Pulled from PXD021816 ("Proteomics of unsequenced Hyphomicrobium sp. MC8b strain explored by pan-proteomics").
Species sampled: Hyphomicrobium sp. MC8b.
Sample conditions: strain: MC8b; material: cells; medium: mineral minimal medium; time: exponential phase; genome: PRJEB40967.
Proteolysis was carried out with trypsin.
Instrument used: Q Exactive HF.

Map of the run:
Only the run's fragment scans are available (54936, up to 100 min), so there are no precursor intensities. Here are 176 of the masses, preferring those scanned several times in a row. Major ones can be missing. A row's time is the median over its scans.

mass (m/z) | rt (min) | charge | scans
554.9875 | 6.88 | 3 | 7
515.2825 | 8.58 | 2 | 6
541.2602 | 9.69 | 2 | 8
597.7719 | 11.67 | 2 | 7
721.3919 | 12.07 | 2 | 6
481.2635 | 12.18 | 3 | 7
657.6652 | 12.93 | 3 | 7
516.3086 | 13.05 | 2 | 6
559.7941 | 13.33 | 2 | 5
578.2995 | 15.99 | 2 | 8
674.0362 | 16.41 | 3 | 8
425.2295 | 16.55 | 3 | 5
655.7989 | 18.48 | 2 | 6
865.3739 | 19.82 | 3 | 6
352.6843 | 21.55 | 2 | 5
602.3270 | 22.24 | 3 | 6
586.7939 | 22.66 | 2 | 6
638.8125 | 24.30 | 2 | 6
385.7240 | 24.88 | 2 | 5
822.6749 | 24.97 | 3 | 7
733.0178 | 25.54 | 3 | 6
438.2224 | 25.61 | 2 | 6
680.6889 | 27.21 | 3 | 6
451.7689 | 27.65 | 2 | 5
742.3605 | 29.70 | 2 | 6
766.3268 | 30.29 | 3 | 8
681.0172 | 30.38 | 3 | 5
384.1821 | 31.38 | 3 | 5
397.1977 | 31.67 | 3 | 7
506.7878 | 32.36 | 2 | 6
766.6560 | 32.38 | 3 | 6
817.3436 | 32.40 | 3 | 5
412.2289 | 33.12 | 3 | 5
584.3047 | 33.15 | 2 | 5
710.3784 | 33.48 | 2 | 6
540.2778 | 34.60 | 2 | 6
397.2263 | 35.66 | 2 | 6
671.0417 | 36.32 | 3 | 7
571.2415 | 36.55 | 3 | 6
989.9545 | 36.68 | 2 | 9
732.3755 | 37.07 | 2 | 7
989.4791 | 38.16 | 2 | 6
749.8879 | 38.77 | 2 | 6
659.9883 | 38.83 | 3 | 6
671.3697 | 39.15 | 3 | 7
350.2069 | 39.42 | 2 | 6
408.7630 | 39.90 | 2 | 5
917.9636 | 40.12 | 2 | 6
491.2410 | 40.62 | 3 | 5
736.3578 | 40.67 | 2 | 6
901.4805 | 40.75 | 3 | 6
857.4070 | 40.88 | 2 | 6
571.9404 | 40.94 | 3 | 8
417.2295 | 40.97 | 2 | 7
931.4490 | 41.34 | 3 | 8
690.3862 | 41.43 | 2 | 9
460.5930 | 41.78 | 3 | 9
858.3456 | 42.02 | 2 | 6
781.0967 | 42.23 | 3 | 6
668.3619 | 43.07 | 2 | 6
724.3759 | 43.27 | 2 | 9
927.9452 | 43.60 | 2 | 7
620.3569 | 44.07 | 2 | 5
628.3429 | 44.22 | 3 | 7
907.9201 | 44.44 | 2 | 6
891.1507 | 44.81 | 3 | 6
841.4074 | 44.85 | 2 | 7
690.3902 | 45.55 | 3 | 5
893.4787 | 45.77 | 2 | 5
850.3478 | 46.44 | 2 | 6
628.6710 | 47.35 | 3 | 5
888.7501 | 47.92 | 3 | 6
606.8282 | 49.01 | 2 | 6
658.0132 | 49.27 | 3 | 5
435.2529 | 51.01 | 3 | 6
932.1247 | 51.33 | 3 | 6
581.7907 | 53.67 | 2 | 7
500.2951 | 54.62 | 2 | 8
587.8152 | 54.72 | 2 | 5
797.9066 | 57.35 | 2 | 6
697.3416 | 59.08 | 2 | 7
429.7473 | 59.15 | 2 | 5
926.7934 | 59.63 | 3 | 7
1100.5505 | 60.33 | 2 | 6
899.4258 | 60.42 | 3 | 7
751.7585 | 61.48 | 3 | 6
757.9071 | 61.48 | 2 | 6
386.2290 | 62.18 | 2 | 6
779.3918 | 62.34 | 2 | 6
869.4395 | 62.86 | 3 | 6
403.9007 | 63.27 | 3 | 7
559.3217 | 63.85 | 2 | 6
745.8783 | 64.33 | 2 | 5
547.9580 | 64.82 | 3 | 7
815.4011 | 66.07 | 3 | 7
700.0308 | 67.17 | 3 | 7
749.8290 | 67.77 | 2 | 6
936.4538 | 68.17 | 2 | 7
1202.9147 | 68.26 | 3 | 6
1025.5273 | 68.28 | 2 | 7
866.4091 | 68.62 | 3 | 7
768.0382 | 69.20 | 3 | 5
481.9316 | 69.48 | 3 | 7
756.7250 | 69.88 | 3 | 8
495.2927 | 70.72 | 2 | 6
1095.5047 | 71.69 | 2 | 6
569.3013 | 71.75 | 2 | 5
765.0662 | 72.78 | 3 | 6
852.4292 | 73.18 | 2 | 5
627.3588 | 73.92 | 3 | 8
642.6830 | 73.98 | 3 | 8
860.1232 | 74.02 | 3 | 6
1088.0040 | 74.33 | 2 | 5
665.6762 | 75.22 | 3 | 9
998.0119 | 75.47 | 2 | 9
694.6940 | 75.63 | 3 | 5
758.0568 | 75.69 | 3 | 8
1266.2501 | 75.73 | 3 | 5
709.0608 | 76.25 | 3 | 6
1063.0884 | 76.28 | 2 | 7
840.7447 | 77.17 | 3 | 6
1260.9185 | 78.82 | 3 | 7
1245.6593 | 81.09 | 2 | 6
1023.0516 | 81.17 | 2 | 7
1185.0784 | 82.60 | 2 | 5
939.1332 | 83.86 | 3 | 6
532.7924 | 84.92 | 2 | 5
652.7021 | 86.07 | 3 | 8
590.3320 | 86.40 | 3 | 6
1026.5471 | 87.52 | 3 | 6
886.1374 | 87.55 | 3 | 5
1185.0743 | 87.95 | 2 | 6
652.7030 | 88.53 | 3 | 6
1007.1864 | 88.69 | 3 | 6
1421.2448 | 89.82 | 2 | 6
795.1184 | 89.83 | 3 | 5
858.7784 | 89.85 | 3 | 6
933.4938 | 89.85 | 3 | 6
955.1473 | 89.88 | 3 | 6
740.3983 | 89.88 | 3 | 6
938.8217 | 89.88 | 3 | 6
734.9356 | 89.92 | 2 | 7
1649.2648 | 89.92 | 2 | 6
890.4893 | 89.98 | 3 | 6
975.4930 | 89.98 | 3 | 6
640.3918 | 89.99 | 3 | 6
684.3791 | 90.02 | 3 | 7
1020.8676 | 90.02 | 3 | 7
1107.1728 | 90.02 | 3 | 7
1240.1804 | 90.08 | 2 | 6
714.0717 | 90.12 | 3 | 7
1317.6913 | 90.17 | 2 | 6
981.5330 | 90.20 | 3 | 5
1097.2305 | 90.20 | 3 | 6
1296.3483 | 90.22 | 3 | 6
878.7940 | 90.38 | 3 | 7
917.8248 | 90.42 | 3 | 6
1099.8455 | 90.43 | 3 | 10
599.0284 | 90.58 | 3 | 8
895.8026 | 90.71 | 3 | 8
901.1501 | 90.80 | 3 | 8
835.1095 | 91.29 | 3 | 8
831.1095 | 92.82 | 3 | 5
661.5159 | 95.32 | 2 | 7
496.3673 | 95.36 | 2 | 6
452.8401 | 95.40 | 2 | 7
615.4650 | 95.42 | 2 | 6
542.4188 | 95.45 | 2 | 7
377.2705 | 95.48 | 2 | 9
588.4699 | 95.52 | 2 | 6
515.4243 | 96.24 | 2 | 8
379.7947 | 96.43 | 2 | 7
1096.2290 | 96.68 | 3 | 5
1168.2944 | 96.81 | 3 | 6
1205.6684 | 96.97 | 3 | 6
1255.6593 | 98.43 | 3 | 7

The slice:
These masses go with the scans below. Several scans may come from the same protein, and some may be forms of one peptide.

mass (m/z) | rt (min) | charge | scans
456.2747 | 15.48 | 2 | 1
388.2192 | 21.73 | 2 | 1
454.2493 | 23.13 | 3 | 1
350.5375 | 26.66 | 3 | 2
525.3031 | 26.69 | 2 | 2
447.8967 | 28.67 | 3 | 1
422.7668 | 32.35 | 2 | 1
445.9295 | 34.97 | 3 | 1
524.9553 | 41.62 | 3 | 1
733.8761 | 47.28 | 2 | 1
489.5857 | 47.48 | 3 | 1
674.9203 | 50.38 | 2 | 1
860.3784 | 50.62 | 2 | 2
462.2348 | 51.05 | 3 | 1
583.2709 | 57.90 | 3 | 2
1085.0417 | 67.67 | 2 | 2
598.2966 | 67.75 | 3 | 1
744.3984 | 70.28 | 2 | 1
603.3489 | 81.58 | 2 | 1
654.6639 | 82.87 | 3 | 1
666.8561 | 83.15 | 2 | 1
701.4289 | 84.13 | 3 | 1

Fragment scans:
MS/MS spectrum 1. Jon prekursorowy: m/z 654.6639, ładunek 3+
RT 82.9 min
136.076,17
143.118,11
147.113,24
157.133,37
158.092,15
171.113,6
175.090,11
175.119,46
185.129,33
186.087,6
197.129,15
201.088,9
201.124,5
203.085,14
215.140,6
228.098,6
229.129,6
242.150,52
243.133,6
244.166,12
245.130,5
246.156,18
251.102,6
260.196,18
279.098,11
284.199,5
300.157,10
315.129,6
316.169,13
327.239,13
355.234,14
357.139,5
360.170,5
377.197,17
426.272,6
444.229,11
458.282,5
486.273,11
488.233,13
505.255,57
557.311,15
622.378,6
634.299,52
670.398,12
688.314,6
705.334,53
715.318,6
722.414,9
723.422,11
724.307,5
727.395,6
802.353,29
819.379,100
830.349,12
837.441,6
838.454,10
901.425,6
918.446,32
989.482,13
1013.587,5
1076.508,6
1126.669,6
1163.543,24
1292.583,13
What each peak is: y1 175.119, y2 246.156, y3 377.197, y4 505.255, y5 634.299, y6 705.334, y7 819.379, y8 918.446, y9 989.482, y10 1076.508, y11 1163.543, y12 1292.583, b3 242.150, b4 355.234, b5 486.273, b6 557.311, b7 670.398, y1-NH3 158.092, y2-NH3 229.129, y3-NH3 360.170, y4-NH3 488.233, y6-NH3 688.314, y7-NH3 802.353, y8-NH3 901.425, a4 327.239, a5 458.282, int(GL-CO) 143.118, int(AL-CO) 157.133, int(GL) 171.113, int(MA-CO) 175.090, int(AL) 185.129, int(NA) 186.087, int(AE) 201.088, int(MA) 203.085, int(LE-CO) 215.140, int(LE) 243.133, int(LM) 245.130, int(GLL) 284.199, int(NAE) 315.129, int(LMA) 316.169
Suggested sequence: AGLLMALESSAVNAEQMAR
Est. probability: 99%
Alternatives: none found
From: Predicted Zn-dependent peptidase (SAMN04488557_2876, A0A1I7NQC7, Hyphomicrobium facile)

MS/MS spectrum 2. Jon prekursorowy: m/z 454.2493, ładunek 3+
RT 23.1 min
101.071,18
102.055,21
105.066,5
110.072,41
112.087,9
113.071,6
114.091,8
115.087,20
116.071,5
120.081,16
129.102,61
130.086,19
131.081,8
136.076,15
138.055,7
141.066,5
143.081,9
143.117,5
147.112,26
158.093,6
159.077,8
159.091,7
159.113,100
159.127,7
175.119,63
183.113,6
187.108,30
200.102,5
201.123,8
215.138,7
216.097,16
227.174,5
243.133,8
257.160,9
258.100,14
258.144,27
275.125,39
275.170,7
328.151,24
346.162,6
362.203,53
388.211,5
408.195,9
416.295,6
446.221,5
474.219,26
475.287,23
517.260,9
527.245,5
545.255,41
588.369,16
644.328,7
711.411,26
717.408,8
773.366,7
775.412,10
What each peak is: y1 147.112, y2 275.170, y3 362.203, y4 475.287, y5 588.369, y6 717.408, b2 275.125, b3 346.162, b5 474.219, b6 545.255, b7 644.328, b8 773.366, y1-H2O 129.102, y1-NH3 130.086, y2-H2O 257.160, y2-NH3 258.144, b3-H2O 328.151, b6-H2O 527.245, a5 446.221, a6 517.260, int(AAG) 200.102, imm. Q 101.071, imm. E 102.055, imm. H 110.072
Suggested sequence: HHAAGAVELLSQK
Est. probability: 99%
Alternatives: none found
From: Aspartate carbamoyltransferase (pyrB, N0BDX5, Hyphomicrobium denitrificans)

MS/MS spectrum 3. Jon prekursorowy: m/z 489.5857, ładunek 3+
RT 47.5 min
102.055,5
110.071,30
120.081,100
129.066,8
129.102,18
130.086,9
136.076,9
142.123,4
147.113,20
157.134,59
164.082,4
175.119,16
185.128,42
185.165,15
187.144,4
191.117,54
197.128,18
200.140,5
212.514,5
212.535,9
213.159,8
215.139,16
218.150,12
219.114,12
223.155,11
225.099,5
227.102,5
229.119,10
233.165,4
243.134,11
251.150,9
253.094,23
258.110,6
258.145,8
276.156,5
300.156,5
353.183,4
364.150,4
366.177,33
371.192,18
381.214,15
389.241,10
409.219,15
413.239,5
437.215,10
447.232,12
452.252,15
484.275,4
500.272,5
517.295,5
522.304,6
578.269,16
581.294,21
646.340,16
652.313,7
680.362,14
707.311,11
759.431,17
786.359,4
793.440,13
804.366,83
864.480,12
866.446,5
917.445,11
What each peak is: y1 175.119, y5 578.269, y6 707.311, y7 804.366, y8 917.445, b2 185.128, b4 413.239, y7-H2O 786.359, a2 157.134, int(AID) 300.156, int(IDH) 366.177, int(AIDH) 437.215, imm. E 102.055, imm. H 110.071
Suggested sequence: IAIDHLPEM(+15.99)AGQR
Est. probability: 99%
Alternatives: none found

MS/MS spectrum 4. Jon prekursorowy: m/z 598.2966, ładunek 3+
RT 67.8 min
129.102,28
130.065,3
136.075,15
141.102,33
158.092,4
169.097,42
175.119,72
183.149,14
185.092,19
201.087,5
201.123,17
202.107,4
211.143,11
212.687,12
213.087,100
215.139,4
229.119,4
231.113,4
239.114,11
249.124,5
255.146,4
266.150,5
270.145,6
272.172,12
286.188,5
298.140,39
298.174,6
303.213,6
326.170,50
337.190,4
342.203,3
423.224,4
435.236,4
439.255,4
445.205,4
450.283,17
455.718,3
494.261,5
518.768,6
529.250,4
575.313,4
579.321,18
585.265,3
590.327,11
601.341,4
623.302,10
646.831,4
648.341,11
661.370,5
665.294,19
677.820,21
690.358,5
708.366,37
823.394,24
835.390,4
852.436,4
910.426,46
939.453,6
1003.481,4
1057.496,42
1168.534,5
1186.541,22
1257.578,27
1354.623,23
What each peak is: y1 175.119, y2 303.213, y3 450.283, y4 579.321, y5 708.366, y6 823.394, y7 910.426, y7^2+ 455.718, y8 1057.496, y8^2+ 529.250, y9 1186.541, y10 1257.578, y11 1354.623, y11^2+ 677.820, b2 211.143, b3 326.170, b4 439.255, y1-NH3 158.092, y2-NH3 286.188, y5-H2O 690.358, y9-H2O 1168.534, y9-NH3^2+ 585.265, a2 183.149, a3 298.174, int(PA-CO) 141.102, int(PA) 169.097, int(PD-CO) 185.092, int(AE) 201.087, int(DL-CO) 201.123, int(PD) 213.087, int(DL) 229.119, int(PAE) 298.140, int(PDLP) 423.224, int(PAEF) 445.205, int(PDLPA) 494.261, int(PDLPAE) 623.302
Suggested sequence: LPDLPAEFSN(+0.98)EEFKR
Est. probability: 99%
Alternatives: none found
From: Peptidyl-prolyl cis-trans isomerase (SAMN04488557_1140, A0A1I7N2S1, Hyphomicrobium facile)

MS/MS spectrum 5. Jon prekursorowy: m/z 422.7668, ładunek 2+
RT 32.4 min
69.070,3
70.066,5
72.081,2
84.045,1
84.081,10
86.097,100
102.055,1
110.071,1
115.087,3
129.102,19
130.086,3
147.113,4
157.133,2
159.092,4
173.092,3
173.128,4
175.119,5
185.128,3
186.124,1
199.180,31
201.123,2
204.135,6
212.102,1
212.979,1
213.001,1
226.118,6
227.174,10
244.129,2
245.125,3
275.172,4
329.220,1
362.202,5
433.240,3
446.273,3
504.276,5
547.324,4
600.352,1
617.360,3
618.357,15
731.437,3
What each peak is: y1 175.119, y4 446.273, y5 547.324, y6 618.357, y7 731.437, b2 227.174, y2-NH3 245.125, y6-H2O 600.352, a2 199.180, int(LA-CO) 157.133, int(AT) 173.092, int(IS-CO) 173.128, int(LA) 185.128, int(IS) 201.123, int(ATA-H2O) 226.118, int(ATA) 244.129, imm. L/I 86.097
Suggested sequence: ILATAISR
Est. probability: 98%
Alternatives: none found
From: Uncharacterized conserved protein (SAMN04488557_2143, A0A1I7NGU5, Hyphomicrobium facile)

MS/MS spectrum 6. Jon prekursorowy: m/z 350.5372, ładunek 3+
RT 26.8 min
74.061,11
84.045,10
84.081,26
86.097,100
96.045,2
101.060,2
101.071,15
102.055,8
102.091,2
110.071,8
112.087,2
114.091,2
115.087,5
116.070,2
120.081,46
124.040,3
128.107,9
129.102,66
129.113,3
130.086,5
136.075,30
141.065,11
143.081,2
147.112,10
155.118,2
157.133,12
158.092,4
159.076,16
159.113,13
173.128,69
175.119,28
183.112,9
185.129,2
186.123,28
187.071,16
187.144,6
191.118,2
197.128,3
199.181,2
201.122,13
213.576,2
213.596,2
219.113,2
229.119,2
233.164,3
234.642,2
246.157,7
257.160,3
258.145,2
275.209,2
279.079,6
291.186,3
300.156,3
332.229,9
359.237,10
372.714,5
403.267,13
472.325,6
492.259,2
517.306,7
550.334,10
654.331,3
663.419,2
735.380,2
What each peak is: y1 147.112, y1^2+ 74.061, y2 275.209, y3 332.229, y4 403.267, y5 550.334, b2 201.122, y1-H2O 129.102, y1-NH3 130.086, b2-H2O 183.112, a2 173.128, int(AGK) 257.160, int(VAE) 300.156, imm. E-H2O 84.045, imm. K-NH3 84.081, imm. E 102.055, imm. F 120.081
Suggested sequence: TVAEVFAGKK
Est. probability: 99%
Alternatives: none found

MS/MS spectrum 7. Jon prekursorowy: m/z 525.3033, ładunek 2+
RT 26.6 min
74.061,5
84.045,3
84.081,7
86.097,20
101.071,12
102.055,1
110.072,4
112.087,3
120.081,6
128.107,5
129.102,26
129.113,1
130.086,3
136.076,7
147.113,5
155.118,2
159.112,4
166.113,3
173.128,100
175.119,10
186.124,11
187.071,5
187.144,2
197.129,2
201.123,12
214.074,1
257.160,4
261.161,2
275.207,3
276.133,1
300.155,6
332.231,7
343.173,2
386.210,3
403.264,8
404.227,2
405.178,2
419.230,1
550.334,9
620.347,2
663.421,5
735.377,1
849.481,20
Same neutral mass as scan 6, at another charge and at about the same time. Shared peaks include scan 6's b2, y1, y2, y3, y4 and y5.
What each peak is: y1 147.113, y2 275.207, y3 332.231, y4 403.264, y5 550.334, y8 849.481, b2 201.123, y1-H2O 129.102, y1-NH3 130.086, a1 74.061, a2 173.128, int(GK) 186.124, int(AGK) 257.160, int(FAG) 276.133, int(VAE) 300.155, int(FAGK) 404.227, imm. E-H2O 84.045, imm. K-NH3 84.081, imm. E 102.055, imm. F 120.081
Suggested sequence: TVAEVFAGKK
Est. probability: 99%
Alternatives: none found

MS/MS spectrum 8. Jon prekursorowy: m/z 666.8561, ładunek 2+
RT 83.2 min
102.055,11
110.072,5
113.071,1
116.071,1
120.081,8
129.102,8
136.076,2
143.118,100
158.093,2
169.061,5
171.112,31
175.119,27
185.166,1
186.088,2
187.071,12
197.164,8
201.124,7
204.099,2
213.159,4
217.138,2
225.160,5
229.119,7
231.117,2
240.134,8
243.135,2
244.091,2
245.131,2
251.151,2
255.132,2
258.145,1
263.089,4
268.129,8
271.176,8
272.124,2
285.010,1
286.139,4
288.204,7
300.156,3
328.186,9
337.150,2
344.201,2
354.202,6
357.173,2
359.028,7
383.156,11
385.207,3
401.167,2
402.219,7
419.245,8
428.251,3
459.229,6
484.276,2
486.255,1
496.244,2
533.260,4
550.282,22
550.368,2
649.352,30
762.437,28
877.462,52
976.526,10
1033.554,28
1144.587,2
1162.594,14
What each peak is: y1 175.119, y2 288.204, y3 419.245, y4 550.282, y5 649.352, y6 762.437, y7 877.462, y8 976.526, y9 1033.554, y10 1162.594, b2 171.112, b3 300.156, b4 357.173, y1-NH3 158.093, y2-NH3 271.176, y3-NH3 402.219, y4-NH3 533.260, y10-H2O 1144.587, a2 143.118, int(EG-H2O) 169.061, int(IV-CO) 185.166, int(EG) 187.071, int(DI-CO) 201.124, int(IV) 213.159, int(ML-CO) 217.138, int(DI) 229.119, int(VM) 231.117, int(IE) 243.135, int(ML) 245.131, int(MM) 263.089, int(EGV-H2O) 268.129, int(GVD) 272.124, int(EGV) 286.139, int(VDI) 328.186, int(IVM) 344.201, int(GVDI) 385.207, int(EGVD) 401.167, int(DIVM) 459.229, imm. E 102.055
Suggested sequence: GIEGVDIVMMLR
Est. probability: 99%
Alternatives: none found
From: a variant or close relative of Aspartate carbamoyltransferase (pyrB, N0BDX5, Hyphomicrobium denitrificans)

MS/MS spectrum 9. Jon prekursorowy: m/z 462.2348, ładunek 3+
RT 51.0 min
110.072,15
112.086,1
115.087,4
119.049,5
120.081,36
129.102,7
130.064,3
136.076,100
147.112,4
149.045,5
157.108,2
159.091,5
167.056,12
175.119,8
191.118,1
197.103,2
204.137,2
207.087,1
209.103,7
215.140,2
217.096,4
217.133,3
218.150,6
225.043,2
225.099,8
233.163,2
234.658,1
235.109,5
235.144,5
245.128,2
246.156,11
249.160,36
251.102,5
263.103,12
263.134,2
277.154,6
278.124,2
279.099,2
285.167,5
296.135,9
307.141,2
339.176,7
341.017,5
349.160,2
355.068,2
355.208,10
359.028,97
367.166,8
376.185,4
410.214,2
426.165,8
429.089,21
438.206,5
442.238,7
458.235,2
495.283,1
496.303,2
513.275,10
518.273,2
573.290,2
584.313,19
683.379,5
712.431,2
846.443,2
What each peak is: none
Suggested sequence: unknown

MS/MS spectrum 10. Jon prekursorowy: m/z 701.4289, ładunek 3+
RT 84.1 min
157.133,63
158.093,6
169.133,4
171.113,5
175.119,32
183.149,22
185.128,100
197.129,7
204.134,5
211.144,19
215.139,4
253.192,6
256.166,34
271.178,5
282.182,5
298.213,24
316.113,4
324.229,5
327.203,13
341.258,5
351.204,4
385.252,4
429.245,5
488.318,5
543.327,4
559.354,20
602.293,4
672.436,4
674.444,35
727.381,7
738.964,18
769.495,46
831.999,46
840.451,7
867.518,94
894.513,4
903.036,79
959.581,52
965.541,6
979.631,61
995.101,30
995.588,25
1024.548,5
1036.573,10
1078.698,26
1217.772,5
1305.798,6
What each peak is: none
Suggested sequence: unidentified

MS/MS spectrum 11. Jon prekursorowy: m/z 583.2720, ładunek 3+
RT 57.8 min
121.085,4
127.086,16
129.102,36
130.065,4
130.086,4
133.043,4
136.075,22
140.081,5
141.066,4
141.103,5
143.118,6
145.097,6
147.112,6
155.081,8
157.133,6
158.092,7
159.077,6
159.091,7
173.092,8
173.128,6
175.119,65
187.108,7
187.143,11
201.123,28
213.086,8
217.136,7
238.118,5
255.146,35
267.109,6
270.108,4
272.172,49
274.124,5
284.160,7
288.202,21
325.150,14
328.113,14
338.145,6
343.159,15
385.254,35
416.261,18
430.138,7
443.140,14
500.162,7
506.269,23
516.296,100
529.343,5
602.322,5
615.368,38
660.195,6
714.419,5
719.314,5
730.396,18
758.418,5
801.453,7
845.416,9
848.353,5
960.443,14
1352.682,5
What each peak is: y1 175.119, y2 272.172, y3 385.254, y4 516.296, y5 615.368, y6 730.396, y7 845.416, y8 960.443, b2 173.092, y1-NH3 158.092, y2-NH3 255.146, b2-H2O 155.081, b4-H2O 343.159, a2 145.097, int(SI-CO) 173.128, int(SI) 201.123, int(PD) 213.086, int(GPD) 270.108, int(IC(+57.02)) 274.124, int(PDD) 328.113, int(C(+57.02)GPD) 430.138, int(PDDD) 443.140, imm. C(cam) 133.043
Suggested sequence: ATTSIC(+57.02)GPDDDVMIPR
Est. probability: 99%
Alternatives: none found
From: Ureidoglycolate lyase (HYPDE_37693, N0BGE7, Hyphomicrobium denitrificans)

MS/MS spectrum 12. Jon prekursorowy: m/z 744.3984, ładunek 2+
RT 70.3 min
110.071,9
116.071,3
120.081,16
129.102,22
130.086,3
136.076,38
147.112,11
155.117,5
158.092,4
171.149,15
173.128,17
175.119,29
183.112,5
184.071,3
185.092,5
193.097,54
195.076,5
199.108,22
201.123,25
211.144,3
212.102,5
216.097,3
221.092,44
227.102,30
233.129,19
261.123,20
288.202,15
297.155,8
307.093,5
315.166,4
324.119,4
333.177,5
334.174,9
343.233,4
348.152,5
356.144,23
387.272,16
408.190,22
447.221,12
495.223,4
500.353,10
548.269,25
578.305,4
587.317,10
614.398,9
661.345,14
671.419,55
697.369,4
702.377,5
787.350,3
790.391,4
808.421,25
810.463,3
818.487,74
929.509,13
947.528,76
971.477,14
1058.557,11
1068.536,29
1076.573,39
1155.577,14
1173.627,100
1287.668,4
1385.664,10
What each peak is: none
Suggested sequence: no confident match

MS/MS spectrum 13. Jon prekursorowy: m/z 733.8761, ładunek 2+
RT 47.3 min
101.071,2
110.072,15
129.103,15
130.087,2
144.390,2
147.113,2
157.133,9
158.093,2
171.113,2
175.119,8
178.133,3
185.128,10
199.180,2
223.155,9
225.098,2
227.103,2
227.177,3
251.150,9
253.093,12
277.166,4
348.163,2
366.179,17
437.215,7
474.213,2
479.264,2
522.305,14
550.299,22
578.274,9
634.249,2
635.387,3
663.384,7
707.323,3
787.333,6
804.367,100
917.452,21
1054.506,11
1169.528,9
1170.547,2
Same neutral mass as scan 3, at another charge and at about the same time. The peaks in common include that scan's b2, y1, y5, y6, y7 and y8.
What each peak is: y1 175.119, y5 578.274, y6 707.323, y7 804.367, y8 917.452, y9 1054.506, y10 1169.528, b2 185.128, b5 550.299, b6 663.384, y1-NH3 158.093, y7-NH3 787.333, a2 157.133, a5 522.305, a6 635.387, int(HL-CO) 223.155, int(DH-CO) 225.098, int(PE) 227.103, int(HL) 251.150, int(DH) 253.093, int(IDH) 366.179, int(AIDH) 437.215, int(IDHL) 479.264, imm. Q 101.071, imm. H 110.072
Suggested sequence: IAIDHLPEM(+15.99)AGQR
Est. probability: 99%
Alternatives: none found

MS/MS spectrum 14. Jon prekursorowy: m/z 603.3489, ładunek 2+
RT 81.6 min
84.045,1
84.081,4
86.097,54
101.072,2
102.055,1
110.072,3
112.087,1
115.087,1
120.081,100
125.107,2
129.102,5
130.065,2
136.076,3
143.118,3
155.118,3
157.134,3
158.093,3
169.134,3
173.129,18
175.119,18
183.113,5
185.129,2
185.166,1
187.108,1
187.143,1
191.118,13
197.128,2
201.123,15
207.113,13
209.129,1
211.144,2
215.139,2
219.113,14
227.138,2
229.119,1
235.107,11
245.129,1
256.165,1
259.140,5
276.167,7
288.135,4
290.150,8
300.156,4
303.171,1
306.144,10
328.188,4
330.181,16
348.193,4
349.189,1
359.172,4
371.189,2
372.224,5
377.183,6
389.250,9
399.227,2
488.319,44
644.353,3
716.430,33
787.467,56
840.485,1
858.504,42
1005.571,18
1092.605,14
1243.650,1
What each peak is: y1 175.119, y2 276.167, y3 389.250, y4 488.319, y6 716.430, y7 787.467, y8 858.504, y9 1005.571, y10 1092.605, b2 201.123, b3 348.193, y1-NH3 158.093, y2-NH3 259.140, y3-NH3 372.224, b2-H2O 183.113, b3-H2O 330.181, a2 173.129, int(AL-CO) 157.134, int(AL) 185.129, int(LT-CO) 187.143, int(FA-CO) 191.118, int(LT-H2O) 197.128, int(SF-CO) 207.113, int(LT) 215.139, int(FA) 219.113, int(LD) 229.119, int(SF) 235.107, int(AAL) 256.165, int(SFA-H2O) 288.135, int(FAA) 290.150, int(ALD) 300.156, int(SFA) 306.144, int(LDV) 328.188, int(SFAA) 377.183, int(ALDV) 399.227, imm. L/I 86.097, imm. R-NH3 112.087, imm. F 120.081
Suggested sequence: LSFAALDVLTR
Est. probability: 99%
Alternatives: none found
From: Dihydropteroate synthase (SAMN04488557_0872, A0A1I7MZM7, Hyphomicrobium facile)

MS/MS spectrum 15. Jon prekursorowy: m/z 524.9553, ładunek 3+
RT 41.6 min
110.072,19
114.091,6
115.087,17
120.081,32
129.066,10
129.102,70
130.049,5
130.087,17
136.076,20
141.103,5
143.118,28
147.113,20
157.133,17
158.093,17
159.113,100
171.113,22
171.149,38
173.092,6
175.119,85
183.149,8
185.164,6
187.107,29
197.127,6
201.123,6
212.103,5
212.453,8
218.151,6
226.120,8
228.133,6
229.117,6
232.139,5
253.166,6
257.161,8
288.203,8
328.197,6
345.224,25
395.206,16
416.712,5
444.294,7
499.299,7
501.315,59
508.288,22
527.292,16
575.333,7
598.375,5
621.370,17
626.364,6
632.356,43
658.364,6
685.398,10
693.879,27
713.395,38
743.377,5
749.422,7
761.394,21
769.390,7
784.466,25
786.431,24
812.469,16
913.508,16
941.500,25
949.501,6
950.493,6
What each peak is: y1 175.119, y3 345.224, y4 444.294, y5 501.315, y6 632.356, y7 761.394, y12^2+ 693.879, b2 187.107, b6 713.395, b7 812.469, b8 941.500, y1-NH3 158.093, y2-NH3 257.161, y3-NH3 328.197, y7-H2O 743.377, a2 159.113, a6 685.398, a7 784.466, a8 913.508, int(VA-CO) 143.118, int(VA) 171.113, int(VE-CO) 201.123, int(QV) 228.133, int(VE) 229.117, int(IREQ) 527.292
Suggested sequence: SVIREQVEMGVAVR
Est. probability: 99%
Alternatives: none found
From: Aspartate carbamoyltransferase (pyrB, N0BDX5, Hyphomicrobium denitrificans)

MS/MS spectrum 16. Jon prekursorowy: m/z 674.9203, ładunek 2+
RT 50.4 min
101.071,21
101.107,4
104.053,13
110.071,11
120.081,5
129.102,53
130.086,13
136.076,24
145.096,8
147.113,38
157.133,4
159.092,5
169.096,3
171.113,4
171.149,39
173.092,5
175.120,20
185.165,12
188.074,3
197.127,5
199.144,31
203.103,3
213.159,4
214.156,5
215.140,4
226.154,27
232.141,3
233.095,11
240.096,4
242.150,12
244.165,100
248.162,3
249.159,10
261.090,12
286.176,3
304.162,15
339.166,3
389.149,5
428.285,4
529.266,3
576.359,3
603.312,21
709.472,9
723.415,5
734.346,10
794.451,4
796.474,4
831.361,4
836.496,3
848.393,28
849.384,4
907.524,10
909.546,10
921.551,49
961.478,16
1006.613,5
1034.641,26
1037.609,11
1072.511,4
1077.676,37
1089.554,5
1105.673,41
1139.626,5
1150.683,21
What each peak is: y1 147.113, y2 244.165, y4 428.285, y7 796.474, y8 909.546, y9 1037.609, y10 1150.683, b2 199.144, b6 709.472, b8 921.551, b9 1034.641, b10 1105.673, y1-H2O 129.102, y1-NH3 130.086, y2-H2O 226.154, a2 171.149, a10 1077.676, int(AP) 169.096, int(VI-CO) 185.165, int(VI) 213.159, int(IQ-CO) 214.156, int(IQ) 242.150, imm. Q 101.071, imm. K 101.107
Suggested sequence: VVIQLRPDLAPK
Est. probability: 99%
Alternatives: none found
From: Peptidyl-prolyl cis-trans isomerase (SAMN04488557_1140, A0A1I7N2S1, Hyphomicrobium facile)

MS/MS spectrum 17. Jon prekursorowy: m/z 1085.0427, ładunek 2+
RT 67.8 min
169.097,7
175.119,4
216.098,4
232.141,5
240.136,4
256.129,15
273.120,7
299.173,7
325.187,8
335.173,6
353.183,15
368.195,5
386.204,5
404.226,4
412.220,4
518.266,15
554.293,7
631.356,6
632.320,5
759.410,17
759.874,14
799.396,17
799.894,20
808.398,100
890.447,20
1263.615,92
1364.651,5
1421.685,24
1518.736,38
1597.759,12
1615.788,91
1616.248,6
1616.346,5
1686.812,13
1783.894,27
What each peak is: none
Suggested sequence: unassigned

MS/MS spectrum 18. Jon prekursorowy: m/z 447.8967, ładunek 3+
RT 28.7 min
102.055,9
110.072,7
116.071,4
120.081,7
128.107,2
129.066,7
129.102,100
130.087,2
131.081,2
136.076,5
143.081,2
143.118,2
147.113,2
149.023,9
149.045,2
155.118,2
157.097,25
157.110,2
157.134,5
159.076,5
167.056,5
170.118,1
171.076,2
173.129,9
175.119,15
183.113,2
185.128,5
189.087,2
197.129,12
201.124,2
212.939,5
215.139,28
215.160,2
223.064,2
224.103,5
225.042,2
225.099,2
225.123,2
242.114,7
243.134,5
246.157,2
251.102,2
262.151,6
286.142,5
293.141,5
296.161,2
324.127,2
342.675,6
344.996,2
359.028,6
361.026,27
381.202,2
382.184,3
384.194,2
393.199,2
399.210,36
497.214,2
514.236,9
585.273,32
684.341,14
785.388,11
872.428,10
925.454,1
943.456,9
What each peak is: y1 175.119, y2 262.151, y3 399.210, y4 514.236, y5 585.273, y5^2+ 293.141, y6 684.341, y6^2+ 342.675, y7 785.388, y7^2+ 393.199, y8 872.428, b2 157.097, b3 286.142, y1-H2O 157.110, y3-H2O 381.202, y3-NH3 382.184, y4-NH3 497.214, y7-H2O^2+ 384.194, b10-H2O 925.454, a2 129.102, int(AS-CO) 131.081, int(IA-CO) 157.134, int(AS) 159.076, int(ST-H2O) 171.076, int(TV-CO) 173.129, int(TV-H2O) 183.113, int(IA) 185.128, int(ST) 189.087, int(TV) 201.124, int(EI-CO) 215.139, int(HS) 225.099, int(EI-H2O) 225.123, int(EI) 243.134, imm. E 102.055, imm. H 110.072
Suggested sequence: GVEIASTVADHSR
Est. probability: 99%
Alternatives: none found
From: Aspartate carbamoyltransferase (pyrB, N0BDX5, Hyphomicrobium denitrificans)

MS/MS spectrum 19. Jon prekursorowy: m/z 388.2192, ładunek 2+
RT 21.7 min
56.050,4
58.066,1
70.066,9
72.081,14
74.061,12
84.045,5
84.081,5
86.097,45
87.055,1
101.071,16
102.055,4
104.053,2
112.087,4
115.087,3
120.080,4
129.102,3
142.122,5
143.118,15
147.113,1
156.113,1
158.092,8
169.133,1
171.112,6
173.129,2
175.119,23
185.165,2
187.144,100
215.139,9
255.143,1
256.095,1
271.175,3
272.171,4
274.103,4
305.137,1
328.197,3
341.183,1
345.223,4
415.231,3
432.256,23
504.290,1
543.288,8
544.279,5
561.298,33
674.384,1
What each peak is: y1 175.119, y3 345.223, y4 432.256, y5 561.298, y6 674.384, b2 215.139, y1-NH3 158.092, y2-NH3 271.175, y3-NH3 328.197, y4-NH3 415.231, y5-H2O 543.288, a1 74.061, a2 187.144, int(GL-CO) 143.118, int(GL) 171.112, int(ESG-H2O) 256.095, int(ESG) 274.103, imm. E-H2O 84.045, imm. L/I 86.097, imm. E 102.055, imm. R-NH3 112.087
Suggested sequence: TLESGLR
Est. probability: 99%
Alternatives: none found
From: Uncharacterized conserved protein (SAMN04488557_2143, A0A1I7NGU5, Hyphomicrobium facile)

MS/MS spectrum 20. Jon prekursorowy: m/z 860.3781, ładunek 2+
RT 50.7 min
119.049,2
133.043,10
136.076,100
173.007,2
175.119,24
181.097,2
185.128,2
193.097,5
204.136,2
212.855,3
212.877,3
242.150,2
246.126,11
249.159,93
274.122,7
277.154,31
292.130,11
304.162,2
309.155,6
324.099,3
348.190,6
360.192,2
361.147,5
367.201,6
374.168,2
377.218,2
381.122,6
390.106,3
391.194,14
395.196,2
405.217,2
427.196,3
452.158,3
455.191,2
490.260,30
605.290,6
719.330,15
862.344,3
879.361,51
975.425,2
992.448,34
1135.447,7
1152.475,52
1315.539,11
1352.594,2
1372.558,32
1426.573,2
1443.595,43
What each peak is: y1 175.119, y2 304.162, y3 391.194, y4 490.260, y5 605.290, y6 719.330, y7 879.361, y8 992.448, y9 1152.475, y10 1315.539, y11 1372.558, y12 1443.595, b2 277.154, b3 348.190, b4 405.217, y3-NH3 374.168, y8-NH3 975.425, y9-NH3 1135.447, y12-NH3 1426.573, a2 249.159, a4 377.218, int(IA) 185.128, int(IAG) 242.150, int(C(+57.02)I-CO) 246.126, int(C(+57.02)I) 274.122, int(AGY) 292.130, int(YC(+57.02)) 324.099, int(GYC(+57.02)) 381.122, int(C(+57.02)ND) 390.106, int(AGYC(+57.02)) 452.158, imm. C(cam) 133.043, imm. Y 136.076
Suggested sequence: YIAGYC(+57.02)IC(+57.02)NDVSER
Est. probability: 99%
Alternatives: none found
From: Ureidoglycolate lyase (HYPDE_37693, N0BGE7, Hyphomicrobium denitrificans)

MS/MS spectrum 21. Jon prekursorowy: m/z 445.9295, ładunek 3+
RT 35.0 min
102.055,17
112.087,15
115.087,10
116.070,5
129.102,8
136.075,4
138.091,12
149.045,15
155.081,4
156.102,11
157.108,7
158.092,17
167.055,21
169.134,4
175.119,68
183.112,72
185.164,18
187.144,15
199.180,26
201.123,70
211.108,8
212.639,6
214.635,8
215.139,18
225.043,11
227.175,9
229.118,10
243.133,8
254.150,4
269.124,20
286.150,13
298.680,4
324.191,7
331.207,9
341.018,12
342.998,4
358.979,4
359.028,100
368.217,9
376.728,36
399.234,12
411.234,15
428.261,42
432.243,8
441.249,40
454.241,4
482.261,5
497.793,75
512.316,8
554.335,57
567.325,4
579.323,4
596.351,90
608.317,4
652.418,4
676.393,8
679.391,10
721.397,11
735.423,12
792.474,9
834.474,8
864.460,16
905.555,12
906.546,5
What each peak is: y1 175.119, y3 331.207, y4 428.261, y4^2+ 214.635, y6 596.351, y6^2+ 298.680, y7^2+ 376.728, y8^2+ 441.249, y9^2+ 497.793, y10^2+ 554.335, b2 229.118, y1-H2O 157.108, y1-NH3 158.092, y4-NH3 411.234, y6-NH3 579.323, y7-NH3 735.423, y7-NH3^2+ 368.217, y8-NH3 864.460, y8-H2O^2+ 432.243, b2-H2O 211.108, b3-H2O 324.191, a1 102.055, a2 201.123, int(PG) 155.081, int(LL-CO) 199.180, int(LE-CO) 215.139, int(LL) 227.175, int(LE) 243.133, int(PGV) 254.150, int(ER) 286.150, int(LER) 399.234, int(ERPA) 454.241, int(LLER) 512.316, imm. R-NH3 112.087
Suggested sequence: EVLLERPAPGVR
Est. probability: 99%
Alternatives: none found
From: Uncharacterized conserved protein (SAMN04488557_2143, A0A1I7NGU5, Hyphomicrobium facile)

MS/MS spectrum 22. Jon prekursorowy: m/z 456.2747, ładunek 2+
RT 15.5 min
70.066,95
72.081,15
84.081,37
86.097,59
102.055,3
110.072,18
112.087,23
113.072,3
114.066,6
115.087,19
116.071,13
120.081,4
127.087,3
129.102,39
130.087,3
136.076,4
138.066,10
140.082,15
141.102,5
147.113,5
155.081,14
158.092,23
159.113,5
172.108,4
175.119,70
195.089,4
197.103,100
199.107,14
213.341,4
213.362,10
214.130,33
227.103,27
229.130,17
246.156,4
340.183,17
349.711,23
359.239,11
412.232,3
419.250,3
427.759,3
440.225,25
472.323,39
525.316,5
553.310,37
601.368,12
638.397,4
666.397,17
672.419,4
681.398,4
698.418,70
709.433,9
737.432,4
What each peak is: y1 175.119, y2 246.156, y3 359.239, y4 472.323, y5 601.368, y6 698.418, y6^2+ 349.711, y7^2+ 427.759, b2 214.130, b4 440.225, b5 553.310, b6 666.397, b7 737.432, y1-NH3 158.092, y2-NH3 229.130, y6-NH3 681.398, y7-NH3^2+ 419.250, b2-NH3 197.103, a4 412.232, a5 525.316, a6 638.397, a7 709.433, int(PE-CO) 199.107, int(PE) 227.103, int(PEI) 340.183, imm. P 70.066, imm. L/I 86.097, imm. E 102.055, imm. R-NH3 112.087
Suggested sequence: GRPEIIAR
Est. probability: 99%
Alternatives: none found
From: Uncharacterized conserved protein (SAMN04488557_2143, A0A1I7NGU5, Hyphomicrobium facile)

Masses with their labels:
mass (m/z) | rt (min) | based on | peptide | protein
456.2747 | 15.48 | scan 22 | GRPEIIAR | Uncharacterized conserved protein (A0A1I7NGU5)
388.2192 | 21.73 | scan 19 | TLESGLR | Uncharacterized conserved protein (A0A1I7NGU5)
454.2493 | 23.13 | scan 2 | HHAAGAVELLSQK | pyrB
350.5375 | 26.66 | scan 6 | TVAEVFAGKK | -
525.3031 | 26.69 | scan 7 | TVAEVFAGKK | -
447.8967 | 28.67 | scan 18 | GVEIASTVADHSR | pyrB
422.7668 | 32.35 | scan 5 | ILATAISR | Uncharacterized conserved protein (A0A1I7NGU5)
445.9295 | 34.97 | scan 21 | EVLLERPAPGVR | Uncharacterized conserved protein (A0A1I7NGU5)
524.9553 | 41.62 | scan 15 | SVIREQVEMGVAVR | pyrB
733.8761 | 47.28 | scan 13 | IAIDHLPEM(+15.99)AGQR | -
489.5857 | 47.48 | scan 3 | IAIDHLPEM(+15.99)AGQR | -
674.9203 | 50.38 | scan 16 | VVIQLRPDLAPK | Peptidyl-prolyl cis-trans isomerase (A0A1I7N2S1)
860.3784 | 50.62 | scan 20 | YIAGYC(+57.02)IC(+57.02)NDVSER | Ureidoglycolate lyase (N0BGE7)
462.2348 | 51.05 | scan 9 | unknown | -
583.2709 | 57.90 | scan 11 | ATTSIC(+57.02)GPDDDVMIPR | Ureidoglycolate lyase (N0BGE7)
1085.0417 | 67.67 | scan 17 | unknown | -
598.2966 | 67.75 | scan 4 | LPDLPAEFSN(+0.98)EEFKR | Peptidyl-prolyl cis-trans isomerase (A0A1I7N2S1)
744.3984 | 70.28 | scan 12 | unknown | -
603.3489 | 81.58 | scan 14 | LSFAALDVLTR | Dihydropteroate synthase (A0A1I7MZM7)
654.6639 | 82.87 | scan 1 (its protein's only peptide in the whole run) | AGLLMALESSAVNAEQMAR | Predicted Zn-dependent peptidase (A0A1I7NQC7) (rests on one peptide)
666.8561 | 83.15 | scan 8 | GIEGVDIVMMLR | a variant or close relative of pyrB
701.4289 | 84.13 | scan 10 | unknown | -

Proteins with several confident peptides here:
- Scans 2, 8, 15 and 18: 4 peptides of Aspartate carbamoyltransferase (pyrB, N0BDX5, Hyphomicrobium denitrificans) or of its close relatives.
- Scans 4 and 16: 2 peptides of Peptidyl-prolyl cis-trans isomerase (SAMN04488557_1140, A0A1I7N2S1, Hyphomicrobium facile). These scans cover residues 39-50 and 93-107 of its 179 residues.
- Scans 5, 19, 21 and 22: 4 peptides of Uncharacterized conserved protein (SAMN04488557_2143, A0A1I7NGU5, Hyphomicrobium facile). These scans cover residues 76-82, 155-162, 252-259 and 333-344 of its 352 residues.
- Scans 11 and 20: 2 peptides of Ureidoglycolate lyase (HYPDE_37693, N0BGE7, Hyphomicrobium denitrificans). These scans cover residues 101-116 and 146-159 of its 282 residues.